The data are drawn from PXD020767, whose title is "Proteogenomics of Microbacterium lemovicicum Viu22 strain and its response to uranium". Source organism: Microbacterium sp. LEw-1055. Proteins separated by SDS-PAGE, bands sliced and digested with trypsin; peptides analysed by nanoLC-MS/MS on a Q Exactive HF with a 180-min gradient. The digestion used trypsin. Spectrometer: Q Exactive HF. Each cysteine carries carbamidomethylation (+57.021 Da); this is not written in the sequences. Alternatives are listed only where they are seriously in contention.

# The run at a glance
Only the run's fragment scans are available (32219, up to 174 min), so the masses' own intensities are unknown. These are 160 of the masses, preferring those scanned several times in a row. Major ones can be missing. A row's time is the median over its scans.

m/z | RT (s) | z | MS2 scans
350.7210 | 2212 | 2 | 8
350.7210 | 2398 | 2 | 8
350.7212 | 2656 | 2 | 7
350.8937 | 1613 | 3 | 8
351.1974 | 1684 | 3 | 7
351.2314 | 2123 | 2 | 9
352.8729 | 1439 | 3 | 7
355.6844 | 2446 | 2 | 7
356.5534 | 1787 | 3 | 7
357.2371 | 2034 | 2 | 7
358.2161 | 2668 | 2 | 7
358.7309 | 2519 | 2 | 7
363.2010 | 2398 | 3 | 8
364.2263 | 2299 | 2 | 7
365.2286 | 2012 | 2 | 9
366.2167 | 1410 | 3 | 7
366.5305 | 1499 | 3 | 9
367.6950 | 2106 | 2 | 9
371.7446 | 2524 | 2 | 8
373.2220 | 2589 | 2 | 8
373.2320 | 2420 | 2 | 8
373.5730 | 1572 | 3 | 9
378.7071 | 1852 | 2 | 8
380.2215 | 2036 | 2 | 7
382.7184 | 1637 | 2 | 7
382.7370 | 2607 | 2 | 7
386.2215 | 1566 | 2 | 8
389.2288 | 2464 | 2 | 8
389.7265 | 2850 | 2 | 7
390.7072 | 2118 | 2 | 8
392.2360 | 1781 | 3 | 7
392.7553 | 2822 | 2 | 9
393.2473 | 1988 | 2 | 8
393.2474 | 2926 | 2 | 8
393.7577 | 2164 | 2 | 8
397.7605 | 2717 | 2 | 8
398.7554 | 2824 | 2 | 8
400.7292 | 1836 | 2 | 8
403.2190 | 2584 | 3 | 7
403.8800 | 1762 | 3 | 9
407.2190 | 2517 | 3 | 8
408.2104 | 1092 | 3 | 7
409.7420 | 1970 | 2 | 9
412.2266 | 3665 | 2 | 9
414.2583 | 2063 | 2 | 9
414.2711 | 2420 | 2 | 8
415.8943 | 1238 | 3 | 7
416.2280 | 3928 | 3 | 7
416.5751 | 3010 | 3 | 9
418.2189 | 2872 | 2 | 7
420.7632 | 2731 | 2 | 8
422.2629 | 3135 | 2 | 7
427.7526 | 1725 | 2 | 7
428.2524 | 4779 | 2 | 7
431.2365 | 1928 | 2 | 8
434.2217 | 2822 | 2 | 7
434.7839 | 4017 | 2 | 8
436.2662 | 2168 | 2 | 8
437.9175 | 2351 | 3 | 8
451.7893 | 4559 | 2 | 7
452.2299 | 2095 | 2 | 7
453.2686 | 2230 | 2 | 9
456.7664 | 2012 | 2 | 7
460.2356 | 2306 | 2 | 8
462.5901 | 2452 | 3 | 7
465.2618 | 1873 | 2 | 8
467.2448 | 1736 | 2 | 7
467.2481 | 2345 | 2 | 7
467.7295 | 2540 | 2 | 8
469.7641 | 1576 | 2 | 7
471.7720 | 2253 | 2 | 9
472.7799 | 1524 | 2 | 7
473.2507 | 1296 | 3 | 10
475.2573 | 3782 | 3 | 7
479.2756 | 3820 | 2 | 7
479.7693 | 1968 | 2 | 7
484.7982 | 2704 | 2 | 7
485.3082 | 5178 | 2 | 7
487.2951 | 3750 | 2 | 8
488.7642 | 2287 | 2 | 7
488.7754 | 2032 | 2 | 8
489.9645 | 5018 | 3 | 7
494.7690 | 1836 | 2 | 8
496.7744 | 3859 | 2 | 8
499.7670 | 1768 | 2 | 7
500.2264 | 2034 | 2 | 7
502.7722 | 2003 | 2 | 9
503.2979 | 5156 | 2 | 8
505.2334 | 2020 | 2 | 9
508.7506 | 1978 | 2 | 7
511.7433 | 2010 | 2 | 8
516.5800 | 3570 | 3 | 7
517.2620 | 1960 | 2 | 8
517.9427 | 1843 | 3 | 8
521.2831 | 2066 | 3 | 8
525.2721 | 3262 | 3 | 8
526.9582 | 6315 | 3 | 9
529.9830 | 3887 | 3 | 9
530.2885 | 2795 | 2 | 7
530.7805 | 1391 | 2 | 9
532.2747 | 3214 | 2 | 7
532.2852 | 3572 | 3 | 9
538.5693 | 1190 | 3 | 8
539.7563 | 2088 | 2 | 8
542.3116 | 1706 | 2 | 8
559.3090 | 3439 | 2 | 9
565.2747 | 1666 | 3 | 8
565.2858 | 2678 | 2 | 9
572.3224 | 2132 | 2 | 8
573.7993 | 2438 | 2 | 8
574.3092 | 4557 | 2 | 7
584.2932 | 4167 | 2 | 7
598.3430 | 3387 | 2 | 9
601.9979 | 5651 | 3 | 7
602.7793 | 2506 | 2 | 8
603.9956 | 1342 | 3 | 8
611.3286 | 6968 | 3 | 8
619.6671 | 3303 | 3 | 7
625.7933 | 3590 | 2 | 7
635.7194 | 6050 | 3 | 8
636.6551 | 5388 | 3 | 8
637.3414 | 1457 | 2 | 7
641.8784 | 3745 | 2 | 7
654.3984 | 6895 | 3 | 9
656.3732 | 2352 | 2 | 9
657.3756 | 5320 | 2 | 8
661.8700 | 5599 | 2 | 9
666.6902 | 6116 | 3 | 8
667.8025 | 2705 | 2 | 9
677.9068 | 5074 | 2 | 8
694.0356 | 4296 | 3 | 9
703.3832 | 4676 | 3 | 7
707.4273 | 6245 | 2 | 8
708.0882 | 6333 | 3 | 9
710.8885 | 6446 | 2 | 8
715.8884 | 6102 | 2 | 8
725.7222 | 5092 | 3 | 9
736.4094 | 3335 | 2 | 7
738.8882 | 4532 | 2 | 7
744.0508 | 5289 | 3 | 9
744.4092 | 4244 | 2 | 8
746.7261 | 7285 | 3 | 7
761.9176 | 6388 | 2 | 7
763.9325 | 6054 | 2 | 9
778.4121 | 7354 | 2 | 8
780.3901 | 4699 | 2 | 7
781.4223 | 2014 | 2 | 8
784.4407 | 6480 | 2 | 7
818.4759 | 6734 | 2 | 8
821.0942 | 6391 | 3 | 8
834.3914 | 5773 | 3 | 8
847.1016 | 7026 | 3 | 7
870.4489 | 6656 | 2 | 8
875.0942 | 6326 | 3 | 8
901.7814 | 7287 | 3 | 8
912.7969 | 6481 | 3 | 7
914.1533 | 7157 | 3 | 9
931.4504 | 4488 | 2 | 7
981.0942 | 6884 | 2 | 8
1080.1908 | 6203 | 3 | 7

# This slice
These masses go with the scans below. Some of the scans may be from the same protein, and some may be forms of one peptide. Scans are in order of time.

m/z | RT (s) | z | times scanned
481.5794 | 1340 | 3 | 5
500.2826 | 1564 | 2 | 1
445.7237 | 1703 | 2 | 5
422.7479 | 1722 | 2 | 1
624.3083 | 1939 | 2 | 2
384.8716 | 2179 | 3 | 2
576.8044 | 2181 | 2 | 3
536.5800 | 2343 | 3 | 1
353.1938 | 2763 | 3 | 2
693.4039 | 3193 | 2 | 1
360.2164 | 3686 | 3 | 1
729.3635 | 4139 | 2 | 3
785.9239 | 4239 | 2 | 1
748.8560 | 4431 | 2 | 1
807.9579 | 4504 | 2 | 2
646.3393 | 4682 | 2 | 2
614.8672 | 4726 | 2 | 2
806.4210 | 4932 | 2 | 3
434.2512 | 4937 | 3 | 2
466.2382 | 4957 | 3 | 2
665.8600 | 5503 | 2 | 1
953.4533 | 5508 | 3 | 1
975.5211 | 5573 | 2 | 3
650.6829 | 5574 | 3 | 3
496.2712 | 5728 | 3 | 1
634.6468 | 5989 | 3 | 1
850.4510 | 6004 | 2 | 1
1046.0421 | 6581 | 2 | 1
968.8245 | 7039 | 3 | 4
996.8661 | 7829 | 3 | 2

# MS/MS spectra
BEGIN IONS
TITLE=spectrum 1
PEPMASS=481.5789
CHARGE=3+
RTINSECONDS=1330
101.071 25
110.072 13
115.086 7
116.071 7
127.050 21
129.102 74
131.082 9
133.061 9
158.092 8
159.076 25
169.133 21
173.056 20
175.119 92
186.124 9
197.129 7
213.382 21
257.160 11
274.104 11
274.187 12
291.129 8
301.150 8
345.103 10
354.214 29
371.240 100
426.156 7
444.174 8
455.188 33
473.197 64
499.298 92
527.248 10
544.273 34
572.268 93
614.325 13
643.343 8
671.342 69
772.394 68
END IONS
Candidate peptides: {"KGDGDVVTGDQPVR": "very strong"}
Assignments: imm. Q (101.071) | TG-CO internal (131.082) | y1-NH3 (158.092) | TG internal (159.076) | PV-CO internal (169.133) | GD internal (173.056) | y1 (175.119) | b2 (186.124) | PV internal (197.129) | y2-NH3 (257.160) | TGD internal (274.104) | y2 (274.187) | b3 (301.150) | GDGD internal (345.103) | y3-NH3 (354.214) | y3 (371.240) | b5-H2O (455.188) | b5 (473.197) | y4 (499.298) | a6 (544.273) | b6 (572.268) | y5 (614.325) | a7 (643.343) | b7 (671.342)

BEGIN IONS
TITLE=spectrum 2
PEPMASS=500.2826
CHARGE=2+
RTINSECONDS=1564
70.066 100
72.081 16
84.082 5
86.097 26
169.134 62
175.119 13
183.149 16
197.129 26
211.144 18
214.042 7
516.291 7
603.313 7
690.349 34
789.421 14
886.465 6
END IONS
Candidate peptides: {"LPVSSGGVQR": "very strong"}
Assignments: imm. P (70.066) | imm. V (72.081) | imm. L/I (86.097) | PV-CO internal (169.134) | y1 (175.119) | a2 (183.149) | PV internal (197.129) | b2 (211.144) | y5 (516.291) | y6 (603.313) | y7 (690.349) | y8 (789.421) | y9 (886.465)

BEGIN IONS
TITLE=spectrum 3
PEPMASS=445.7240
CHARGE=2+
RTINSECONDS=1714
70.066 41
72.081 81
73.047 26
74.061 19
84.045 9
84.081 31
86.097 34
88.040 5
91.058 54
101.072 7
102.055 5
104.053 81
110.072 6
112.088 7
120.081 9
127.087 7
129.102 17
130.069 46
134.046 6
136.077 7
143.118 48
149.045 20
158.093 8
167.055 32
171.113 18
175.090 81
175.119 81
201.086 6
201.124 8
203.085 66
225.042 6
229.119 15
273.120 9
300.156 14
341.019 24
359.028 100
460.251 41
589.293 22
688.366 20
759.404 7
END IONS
Candidate peptides: {"MAVEAVDR": "very strong"}
Protein: MmgE/PrpD family protein (NMQ05_15990, A0ACD4B4Z7, Microbacterium maritypicum)
Assignments: imm. V (72.081) | imm. E-H2O (84.045) | imm. D (88.040) | imm. E (102.055) | imm. M (104.053) | imm. R-NH3 (112.088) | AV-CO internal (143.118) | y1-NH3 (158.093) | AV internal (171.113) | a2 (175.090) | y1 (175.119) | EA internal (201.086) | VE-CO internal (201.124) | b2 (203.085) | VE internal (229.119) | y2-NH3 (273.120) | AVE internal (300.156) | y4 (460.251) | y5 (589.293) | y6 (688.366) | y7 (759.404)

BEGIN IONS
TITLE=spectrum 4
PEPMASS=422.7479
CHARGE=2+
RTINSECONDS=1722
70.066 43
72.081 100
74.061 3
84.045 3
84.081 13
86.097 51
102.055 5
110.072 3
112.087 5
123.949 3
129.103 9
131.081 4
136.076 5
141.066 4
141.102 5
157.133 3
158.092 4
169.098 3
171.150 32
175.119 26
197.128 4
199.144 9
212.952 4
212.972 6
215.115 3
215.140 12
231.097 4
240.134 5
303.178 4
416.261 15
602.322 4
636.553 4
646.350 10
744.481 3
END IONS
Candidate peptides: {"VVTELAGR": "very strong"}
Protein: Co-chaperone YbbN (DC432_13635, A0A2T7W566, Microbacterium testaceum)
Assignments: imm. V (72.081) | imm. T (74.061) | imm. E-H2O (84.045) | imm. L/I (86.097) | imm. E (102.055) | imm. R-NH3 (112.087) | y1-NH3 (158.092) | a2 (171.150) | y1 (175.119) | b2 (199.144) | y2-NH3 (215.115) | TE internal (231.097) | y3 (303.178) | y4 (416.261) | y6 (646.350)

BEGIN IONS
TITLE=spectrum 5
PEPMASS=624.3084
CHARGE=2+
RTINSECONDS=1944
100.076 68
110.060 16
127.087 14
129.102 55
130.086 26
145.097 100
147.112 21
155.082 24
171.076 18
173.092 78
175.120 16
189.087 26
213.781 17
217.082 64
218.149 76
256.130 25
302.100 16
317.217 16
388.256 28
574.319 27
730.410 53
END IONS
Candidate peptides: {"ATTDEGVADAVAK": "very strong"}
Assignments: y1-H2O (129.102) | y1-NH3 (130.086) | a2 (145.097) | y1 (147.112) | b2-H2O (155.082) | b2 (173.092) | TD-CO internal (189.087) | TD internal (217.082) | y2 (218.149) | b3-H2O (256.130) | DEG internal (302.100) | y3 (317.217) | y4 (388.256) | y6 (574.319) | y8 (730.410)

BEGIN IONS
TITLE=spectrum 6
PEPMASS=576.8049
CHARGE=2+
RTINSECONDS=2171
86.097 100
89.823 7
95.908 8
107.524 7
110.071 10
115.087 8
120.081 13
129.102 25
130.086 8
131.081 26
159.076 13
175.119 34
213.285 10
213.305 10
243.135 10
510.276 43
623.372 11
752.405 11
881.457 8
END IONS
Candidate peptides: {"SALEELPHTR": "very strong"}
Assignments: imm. L/I (86.097) | imm. H (110.071) | a2 (131.081) | b2 (159.076) | y1 (175.119) | LE internal (243.135) | y4 (510.276) | y5 (623.372) | y6 (752.405) | y7 (881.457)

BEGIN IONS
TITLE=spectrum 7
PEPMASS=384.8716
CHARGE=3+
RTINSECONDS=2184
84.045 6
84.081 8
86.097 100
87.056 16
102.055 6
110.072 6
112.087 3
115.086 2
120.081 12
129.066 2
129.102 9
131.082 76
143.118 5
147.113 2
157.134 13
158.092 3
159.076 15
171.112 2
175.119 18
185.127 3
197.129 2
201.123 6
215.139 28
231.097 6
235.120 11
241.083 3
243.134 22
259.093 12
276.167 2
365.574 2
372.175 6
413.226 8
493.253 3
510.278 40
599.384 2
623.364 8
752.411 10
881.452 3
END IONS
Same neutral mass as scan 6, in a different charge state and at about the same time. The peaks in common include scan 6's b2, y1, y4, y5, y6 and y7.
Candidate peptides: {"SALEELPHTR": "very strong"}
Assignments: imm. E-H2O (84.045) | imm. L/I (86.097) | imm. E (102.055) | imm. H (110.072) | imm. R-NH3 (112.087) | a2 (131.082) | AL-CO internal (157.134) | y1-NH3 (158.092) | b2 (159.076) | y1 (175.119) | AL internal (185.127) | LE-CO internal (215.139) | EE-CO internal (231.097) | PH internal (235.120) | EE-H2O internal (241.083) | LE internal (243.134) | EE internal (259.093) | y2 (276.167) | LEE internal (372.175) | y3 (413.226) | y4-NH3 (493.253) | y4 (510.278) | y5 (623.364) | y6 (752.411) | y7 (881.452)

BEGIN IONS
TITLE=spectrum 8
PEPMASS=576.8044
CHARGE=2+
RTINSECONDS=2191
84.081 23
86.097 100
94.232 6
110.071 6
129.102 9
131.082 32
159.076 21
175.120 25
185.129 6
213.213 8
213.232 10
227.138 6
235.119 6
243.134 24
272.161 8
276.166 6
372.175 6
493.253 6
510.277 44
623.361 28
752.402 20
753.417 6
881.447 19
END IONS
The same precursor as scan 6 and at about the same time. Recurring here: that scan's b2, y1, y4, y5, y6 and y7.
Candidate peptides: {"SALEELPHTR": "very strong"}
Assignments: imm. L/I (86.097) | imm. H (110.071) | a2 (131.082) | b2 (159.076) | y1 (175.120) | AL internal (185.129) | PH internal (235.119) | LE internal (243.134) | b3 (272.161) | y2 (276.166) | LEE internal (372.175) | y4-NH3 (493.253) | y4 (510.277) | y5 (623.361) | y6 (752.402) | y7 (881.447)

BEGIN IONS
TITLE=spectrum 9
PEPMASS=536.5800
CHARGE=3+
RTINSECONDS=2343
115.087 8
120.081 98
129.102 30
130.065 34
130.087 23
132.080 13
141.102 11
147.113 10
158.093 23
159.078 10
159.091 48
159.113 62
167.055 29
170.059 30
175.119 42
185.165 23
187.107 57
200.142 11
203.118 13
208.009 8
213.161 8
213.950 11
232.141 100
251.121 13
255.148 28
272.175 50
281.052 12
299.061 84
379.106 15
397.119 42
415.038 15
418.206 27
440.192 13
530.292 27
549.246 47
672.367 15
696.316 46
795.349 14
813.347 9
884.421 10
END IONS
Candidate peptides: {"EGRDPNGSVFMADGR": "strong"}
Assignments: imm. F (120.081) | y1-NH3 (158.093) | a2 (159.078) | y1 (175.119) | y2 (232.141) | y4 (418.206) | b4-H2O (440.192) | y5 (549.246) | y6 (696.316) | b8-H2O (795.349) | b8 (813.347)

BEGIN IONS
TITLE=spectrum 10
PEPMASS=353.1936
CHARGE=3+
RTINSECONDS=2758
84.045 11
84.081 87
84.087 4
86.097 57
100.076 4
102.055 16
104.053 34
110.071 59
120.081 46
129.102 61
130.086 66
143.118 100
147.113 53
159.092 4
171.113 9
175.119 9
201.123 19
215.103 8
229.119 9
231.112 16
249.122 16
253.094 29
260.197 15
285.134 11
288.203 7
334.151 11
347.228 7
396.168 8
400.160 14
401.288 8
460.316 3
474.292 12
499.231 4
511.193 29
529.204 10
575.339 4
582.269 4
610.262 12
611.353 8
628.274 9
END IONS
Candidate peptides: {"AVEFHDVLK": "very strong"}
Assignments: imm. E-H2O (84.045) | imm. K-NH3 (84.081) | imm. L/I (86.097) | imm. E (102.055) | imm. H (110.071) | imm. F (120.081) | y1-H2O (129.102) | y1-NH3 (130.086) | a2 (143.118) | y1 (147.113) | b2 (171.113) | VE-CO internal (201.123) | DV internal (215.103) | VE internal (229.119) | HD internal (253.094) | y2 (260.197) | FH internal (285.134) | FHD internal (400.160) | y4 (474.292) | FHDV internal (499.231) | EFHD internal (529.204) | y5 (611.353)

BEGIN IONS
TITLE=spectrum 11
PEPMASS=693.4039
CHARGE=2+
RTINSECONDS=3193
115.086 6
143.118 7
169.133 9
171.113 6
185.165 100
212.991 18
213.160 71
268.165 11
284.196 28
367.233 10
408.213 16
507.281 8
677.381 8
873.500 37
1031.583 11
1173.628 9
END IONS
Candidate peptides: {"LVAAGTPVAVVSSSK": "very strong"}
Assignments: VA-CO internal (143.118) | VA internal (171.113) | a2 (185.165) | b2 (213.160) | PVA internal (268.165) | b3 (284.196) | PVAV internal (367.233) | y4 (408.213) | y5 (507.281) | y7 (677.381) | y9 (873.500) | y11 (1031.583) | y13 (1173.628)

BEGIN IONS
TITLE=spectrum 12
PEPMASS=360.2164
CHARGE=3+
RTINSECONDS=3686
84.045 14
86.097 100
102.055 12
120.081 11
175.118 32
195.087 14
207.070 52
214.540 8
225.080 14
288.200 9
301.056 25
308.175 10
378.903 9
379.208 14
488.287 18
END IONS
Candidate peptides: {"HGLALVEALR": "very strong"}
Assignments: imm. E-H2O (84.045) | imm. L/I (86.097) | imm. E (102.055) | y1 (175.118) | b2 (195.087) | y2 (288.200) | b3 (308.175) | b4 (379.208) | y4 (488.287)

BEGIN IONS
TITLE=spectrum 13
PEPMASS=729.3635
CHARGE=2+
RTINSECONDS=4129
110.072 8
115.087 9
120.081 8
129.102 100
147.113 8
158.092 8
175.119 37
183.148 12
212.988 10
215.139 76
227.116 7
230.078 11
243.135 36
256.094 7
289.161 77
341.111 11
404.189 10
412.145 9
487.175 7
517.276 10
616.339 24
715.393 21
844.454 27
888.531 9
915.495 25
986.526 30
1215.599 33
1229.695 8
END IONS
Candidate peptides: {"LEGGDAADIVIDGGR": "very strong"}
Assignments: y1-NH3 (158.092) | y1 (175.119) | a2 (215.139) | GGD internal (230.078) | b2 (243.135) | y3 (289.161) | y4 (404.189) | y5 (517.276) | y6 (616.339) | y8 (844.454) | y9 (915.495) | y10 (986.526) | y13 (1215.599)

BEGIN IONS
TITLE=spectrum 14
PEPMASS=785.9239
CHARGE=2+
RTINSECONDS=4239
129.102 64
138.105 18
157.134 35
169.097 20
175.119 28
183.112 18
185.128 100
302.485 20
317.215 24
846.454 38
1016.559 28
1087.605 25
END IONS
Candidate peptides: {"IAANNAGITALDEGLK": "strong"}
Assignments: y1-H2O (129.102) | a2 (157.134) | b2 (185.128) | y3 (317.215) | y8 (846.454) | y10 (1016.559) | y11 (1087.605)

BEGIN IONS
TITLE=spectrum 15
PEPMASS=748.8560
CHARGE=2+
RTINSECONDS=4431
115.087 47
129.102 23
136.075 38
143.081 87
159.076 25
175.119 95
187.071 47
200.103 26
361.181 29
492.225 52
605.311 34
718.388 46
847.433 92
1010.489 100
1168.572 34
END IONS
Candidate peptides: {"AAGEGTYELIMGER": "very strong"}
Assignments: a2 (115.087) | imm. Y (136.075) | b2 (143.081) | GT internal (159.076) | y1 (175.119) | GE internal (187.071) | b3 (200.103) | y3 (361.181) | y4 (492.225) | y5 (605.311) | y6 (718.388) | y7 (847.433) | y8 (1010.489) | y10 (1168.572)

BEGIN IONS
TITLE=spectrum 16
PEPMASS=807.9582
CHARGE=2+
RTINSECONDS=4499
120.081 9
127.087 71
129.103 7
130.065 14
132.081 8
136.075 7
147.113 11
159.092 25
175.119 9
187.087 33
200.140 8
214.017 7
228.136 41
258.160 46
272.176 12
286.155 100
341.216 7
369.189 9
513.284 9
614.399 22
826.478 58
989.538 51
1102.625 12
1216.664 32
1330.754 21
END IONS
Candidate peptides: {"VWINIYPDRPLTK": "strong"}
Protein: Large ribosomal subunit protein uL16 (rplP, A0A147F4W9, Microbacterium testaceum)
Assignments: y1-H2O (129.103) | imm. Y (136.075) | y1 (147.113) | imm. W (159.092) | IN-CO internal (200.140) | IN internal (228.136) | a2 (258.160) | b2 (286.155) | INI internal (341.216) | PDR internal (369.189) | b4 (513.284) | y5 (614.399) | y7 (826.478) | y8 (989.538) | y9 (1102.625) | y10 (1216.664)

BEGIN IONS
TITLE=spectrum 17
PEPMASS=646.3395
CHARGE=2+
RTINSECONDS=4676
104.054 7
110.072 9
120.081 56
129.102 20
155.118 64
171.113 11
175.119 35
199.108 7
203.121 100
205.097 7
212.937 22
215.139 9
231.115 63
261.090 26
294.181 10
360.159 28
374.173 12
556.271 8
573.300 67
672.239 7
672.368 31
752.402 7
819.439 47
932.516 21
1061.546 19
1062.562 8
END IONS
Candidate peptides: {"VMEIFVPTAER": "very strong"}
Assignments: imm. M (104.054) | imm. F (120.081) | PT-CO internal (171.113) | y1 (175.119) | PT internal (199.108) | a2 (203.121) | b2 (231.115) | ME internal (261.090) | b3 (360.159) | MEI internal (374.173) | y5-NH3 (556.271) | y5 (573.300) | y6 (672.368) | y7 (819.439) | y8 (932.516)

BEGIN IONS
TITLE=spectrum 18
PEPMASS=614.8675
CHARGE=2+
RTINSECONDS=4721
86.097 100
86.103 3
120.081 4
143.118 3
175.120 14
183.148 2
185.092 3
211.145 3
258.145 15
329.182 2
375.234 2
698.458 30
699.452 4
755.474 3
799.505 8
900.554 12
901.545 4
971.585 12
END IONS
Candidate peptides: {"SGIATTPLLSIR": "very strong"}
Assignments: imm. L/I (86.097) | y1 (175.120) | PL-CO internal (183.148) | PL internal (211.145) | b3 (258.145) | b4 (329.182) | y3 (375.234) | y6 (698.458) | y7 (799.505) | y8 (900.554) | y9 (971.585)

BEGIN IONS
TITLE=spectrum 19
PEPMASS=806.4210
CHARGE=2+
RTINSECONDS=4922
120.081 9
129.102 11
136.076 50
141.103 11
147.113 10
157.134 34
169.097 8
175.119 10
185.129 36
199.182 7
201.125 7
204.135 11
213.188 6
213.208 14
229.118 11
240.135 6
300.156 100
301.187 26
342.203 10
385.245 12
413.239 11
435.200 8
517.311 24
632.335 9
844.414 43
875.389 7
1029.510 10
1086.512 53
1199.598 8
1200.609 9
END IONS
Candidate peptides: {"ALDLLGGQPDDATLGR": "very strong"}
Assignments: a2 (157.134) | y1 (175.119) | b2 (185.129) | LD-CO internal (201.125) | LD internal (229.118) | b3 (300.156) | LDL internal (342.203) | a4 (385.245) | b4 (413.239) | y5 (517.311) | y6 (632.335) | y8 (844.414) | y10 (1029.510) | y11 (1086.512) | y12 (1199.598) | y12 iso1 (1200.609)

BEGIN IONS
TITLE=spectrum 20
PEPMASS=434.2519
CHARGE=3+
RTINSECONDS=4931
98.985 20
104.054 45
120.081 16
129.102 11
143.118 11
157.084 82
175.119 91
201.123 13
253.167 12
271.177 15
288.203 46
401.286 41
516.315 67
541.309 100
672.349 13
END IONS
Candidate peptides: {"IRGVDMLDIIR": "very strong"}
Assignments: imm. M (104.054) | y1 (175.119) | b2-NH3 (253.167) | y2-NH3 (271.177) | y2 (288.203) | y3 (401.286) | y4 (516.315) | b5 (541.309) | b6 (672.349)

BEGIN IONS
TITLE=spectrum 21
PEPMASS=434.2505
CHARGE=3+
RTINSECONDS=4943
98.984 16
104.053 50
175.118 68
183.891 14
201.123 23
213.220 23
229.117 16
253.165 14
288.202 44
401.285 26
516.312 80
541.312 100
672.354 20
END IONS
Same precursor as scan 20 and at about the same time. The peaks in common include scan 20's b5, b6, y1, y2, y3 and y4.
Candidate peptides: {"IRGVDMLDIIR": "very strong"}
Assignments: imm. M (104.053) | y1 (175.118) | LD-CO internal (201.123) | LD internal (229.117) | b2-NH3 (253.165) | y2 (288.202) | y3 (401.285) | y4 (516.312) | b5 (541.312) | b6 (672.354)

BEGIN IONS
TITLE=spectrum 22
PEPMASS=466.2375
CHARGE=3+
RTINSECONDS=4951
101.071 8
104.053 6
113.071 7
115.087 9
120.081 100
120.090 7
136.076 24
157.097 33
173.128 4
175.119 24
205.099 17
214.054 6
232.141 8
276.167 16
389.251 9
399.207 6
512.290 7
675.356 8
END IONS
Candidate peptides: {"FGAADFLYISHR": "strong"}
Protein: (2Fe-2S)-binding protein (NS220_00315, A0A147F1M7, Microbacterium testaceum)
Assignments: imm. F (120.081) | imm. Y (136.076) | y1 (175.119) | b2 (205.099) | y3 (399.207) | y4 (512.290) | y5 (675.356)

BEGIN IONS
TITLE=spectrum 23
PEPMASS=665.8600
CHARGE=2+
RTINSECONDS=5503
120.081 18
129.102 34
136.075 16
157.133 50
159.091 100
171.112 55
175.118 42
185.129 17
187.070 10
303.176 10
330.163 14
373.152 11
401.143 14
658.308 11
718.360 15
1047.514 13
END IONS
Candidate peptides: {"LGLDTLTQWQR": "very strong"}
Assignments: imm. W (159.091) | b2 (171.112) | y1 (175.118) | y2 (303.176) | LDT internal (330.163) | y5 (718.360) | y8 (1047.514)

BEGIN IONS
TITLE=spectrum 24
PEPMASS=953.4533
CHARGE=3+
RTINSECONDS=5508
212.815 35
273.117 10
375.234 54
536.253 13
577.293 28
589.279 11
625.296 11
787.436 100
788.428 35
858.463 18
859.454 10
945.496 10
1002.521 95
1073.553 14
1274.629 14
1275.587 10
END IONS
Candidate peptides: {"GFFTTAISESGQESAASNAGSAPISDSLR": "strong"}
Assignments: SGQ internal (273.117) | y3 (375.234) | b5-H2O (536.253) | y5 (577.293) | b6 (625.296) | y8 (858.463) | y9 (945.496) | y10 (1002.521) | y11 (1073.553) | y13 (1274.629)

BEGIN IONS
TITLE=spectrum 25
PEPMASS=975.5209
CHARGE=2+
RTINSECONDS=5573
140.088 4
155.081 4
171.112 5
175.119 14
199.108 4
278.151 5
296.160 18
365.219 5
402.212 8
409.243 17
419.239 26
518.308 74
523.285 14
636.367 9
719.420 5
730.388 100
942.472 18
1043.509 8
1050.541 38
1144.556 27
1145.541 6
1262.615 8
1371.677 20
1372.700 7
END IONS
Candidate peptides: {"VAPPTINITTPDPDVPFR": "very strong"}
Assignments: b2 (171.112) | y1 (175.119) | PT internal (199.108) | PPT-H2O internal (278.151) | PPT internal (296.160) | b4 (365.219) | y3-NH3 (402.212) | PPTI internal (409.243) | y3 (419.239) | y4 (518.308) | PPTIN internal (523.285) | PPTINI internal (636.367) | y6 (730.388) | y8 (942.472) | y9 (1043.509) | y10 (1144.556) | y12 (1371.677)

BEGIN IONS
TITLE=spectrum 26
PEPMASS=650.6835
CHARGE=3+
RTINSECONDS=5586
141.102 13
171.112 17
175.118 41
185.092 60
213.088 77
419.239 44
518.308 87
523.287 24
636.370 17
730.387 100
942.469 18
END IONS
The same neutral mass as scan 25, in a different charge state and at about the same time. Recurring here: that scan's b2, y1, y3, y4, y6 and y8.
Candidate peptides: {"VAPPTINITTPDPDVPFR": "strong"}
Assignments: b2 (171.112) | y1 (175.118) | PD-CO internal (185.092) | PD internal (213.088) | y3 (419.239) | y4 (518.308) | PPTIN internal (523.287) | PPTINI internal (636.370) | y6 (730.387) | y8 (942.469)

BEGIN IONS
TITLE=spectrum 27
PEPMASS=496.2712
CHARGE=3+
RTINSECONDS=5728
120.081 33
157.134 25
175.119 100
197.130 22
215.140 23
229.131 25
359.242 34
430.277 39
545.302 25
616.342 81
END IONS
Candidate peptides: {"ELGTLDGAIADAIAR isolated at M+1": "strong"}
Assignments: y1 (175.119) | a2 (215.140) | y2-NH3 (229.131) | y3 (359.242) | y4 (430.277) | y5 (545.302) | y6 (616.342)

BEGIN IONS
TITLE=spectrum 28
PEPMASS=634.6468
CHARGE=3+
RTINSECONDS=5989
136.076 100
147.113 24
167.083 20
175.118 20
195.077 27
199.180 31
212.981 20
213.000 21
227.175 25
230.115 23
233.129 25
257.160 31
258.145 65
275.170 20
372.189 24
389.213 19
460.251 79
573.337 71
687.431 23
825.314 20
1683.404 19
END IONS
Candidate peptides: no reliable match

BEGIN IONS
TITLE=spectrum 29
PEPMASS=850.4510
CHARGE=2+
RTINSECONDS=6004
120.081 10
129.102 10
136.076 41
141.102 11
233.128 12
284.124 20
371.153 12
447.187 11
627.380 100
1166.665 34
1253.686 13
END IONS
Candidate peptides: {"YPADSPLTLDPELLR": "weak"}
Assignments: imm. Y (136.076) | a2 (233.128) | PAD internal (284.124) | PADS internal (371.153) | b4 (447.187) | y5 (627.380) | y10 (1166.665) | y11 (1253.686)

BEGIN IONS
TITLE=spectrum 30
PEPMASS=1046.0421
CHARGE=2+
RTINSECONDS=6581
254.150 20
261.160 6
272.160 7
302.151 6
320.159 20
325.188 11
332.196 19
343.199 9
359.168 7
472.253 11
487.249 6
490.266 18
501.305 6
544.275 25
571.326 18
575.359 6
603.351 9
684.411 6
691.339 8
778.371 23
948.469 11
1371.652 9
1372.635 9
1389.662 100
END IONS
Candidate peptides: {"GITAFLVPGDATGLSFGPNEK": "very strong"}
Assignments: b3-H2O (254.150) | FL internal (261.160) | b3 (272.160) | FGP internal (302.151) | TAF internal (320.159) | b4-H2O (325.188) | AFL internal (332.196) | b4 (343.199) | b5-H2O (472.253) | y4 (487.249) | b5 (490.266) | y5 (544.275) | a6 (575.359) | b6 (603.351) | b7-H2O (684.411) | y6 (691.339) | y7 (778.371) | y9 (948.469) | y14-H2O (1371.652) | y14-NH3 (1372.635) | y14 (1389.662)

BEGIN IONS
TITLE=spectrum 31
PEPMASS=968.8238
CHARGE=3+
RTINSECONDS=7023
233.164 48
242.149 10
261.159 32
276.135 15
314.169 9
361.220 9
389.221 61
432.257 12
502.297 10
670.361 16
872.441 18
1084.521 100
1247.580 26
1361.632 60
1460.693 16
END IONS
Candidate peptides: {"LFQLAESLGGVESLVNYPDAMTHASVR": "strong"}
Assignments: a2 (233.164) | QL internal (242.149) | b2 (261.159) | FQ internal (276.135) | LAE internal (314.169) | y3 (361.220) | b3 (389.221) | y4 (432.257) | b4 (502.297) | y6 (670.361) | y8 (872.441) | y10 (1084.521) | y11 (1247.580) | y12 (1361.632) | y13 (1460.693)

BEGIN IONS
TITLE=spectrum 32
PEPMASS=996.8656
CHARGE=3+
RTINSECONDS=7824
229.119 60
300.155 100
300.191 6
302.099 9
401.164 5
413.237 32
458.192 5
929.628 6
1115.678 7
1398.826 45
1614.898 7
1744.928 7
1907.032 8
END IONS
Candidate peptides: {"DIALIGVDADVYETDPSVADLLLTSVRK": "strong"}
Assignments: b2 (229.119) | b3 (300.155) | DAD internal (302.099) | VDAD internal (401.164) | b4 (413.237) | y8 (929.628) | y10 (1115.678) | y13 (1398.826) | y15 (1614.898) | y17 (1907.032)

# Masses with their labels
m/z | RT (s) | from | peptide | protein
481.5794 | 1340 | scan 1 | KGDGDVVTGDQPVR | -
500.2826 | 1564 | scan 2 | LPVSSGGVQR | -
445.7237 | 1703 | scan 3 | MAVEAVDR | MmgE/PrpD family protein (A0ACD4B4Z7)
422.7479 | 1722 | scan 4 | VVTELAGR | Co-chaperone YbbN (A0A2T7W566)
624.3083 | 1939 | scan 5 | ATTDEGVADAVAK | -
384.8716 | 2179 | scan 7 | SALEELPHTR | -
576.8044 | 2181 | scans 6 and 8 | SALEELPHTR | -
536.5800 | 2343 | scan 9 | EGRDPNGSVFMADGR | -
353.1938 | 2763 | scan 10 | AVEFHDVLK | -
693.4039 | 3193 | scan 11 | LVAAGTPVAVVSSSK | -
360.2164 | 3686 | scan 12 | HGLALVEALR | -
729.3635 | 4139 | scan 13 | LEGGDAADIVIDGGR | -
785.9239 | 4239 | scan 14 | IAANNAGITALDEGLK | -
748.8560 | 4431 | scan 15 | AAGEGTYELIMGER | -
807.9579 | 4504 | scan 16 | VWINIYPDRPLTK | rplP
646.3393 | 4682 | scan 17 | VMEIFVPTAER | -
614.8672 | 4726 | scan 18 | SGIATTPLLSIR | -
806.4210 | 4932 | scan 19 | ALDLLGGQPDDATLGR | -
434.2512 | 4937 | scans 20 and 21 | IRGVDMLDIIR | -
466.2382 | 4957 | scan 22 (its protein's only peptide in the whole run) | FGAADFLYISHR | (2Fe-2S)-binding protein (A0A147F1M7) (rests on one peptide)
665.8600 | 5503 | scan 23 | LGLDTLTQWQR | -
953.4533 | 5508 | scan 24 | GFFTTAISESGQESAASNAGSAPISDSLR | -
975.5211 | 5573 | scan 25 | VAPPTINITTPDPDVPFR | -
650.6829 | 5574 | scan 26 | VAPPTINITTPDPDVPFR | -
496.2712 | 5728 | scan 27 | ELGTLDGAIADAIAR isolated at M+1 | -
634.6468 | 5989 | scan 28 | unknown | -
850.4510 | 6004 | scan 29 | YPADSPLTLDPELLR (uncertain) | -
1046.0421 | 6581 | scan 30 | GITAFLVPGDATGLSFGPNEK | -
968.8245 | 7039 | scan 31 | LFQLAESLGGVESLVNYPDAMTHASVR | -
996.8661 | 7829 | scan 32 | DIALIGVDADVYETDPSVADLLLTSVRK | -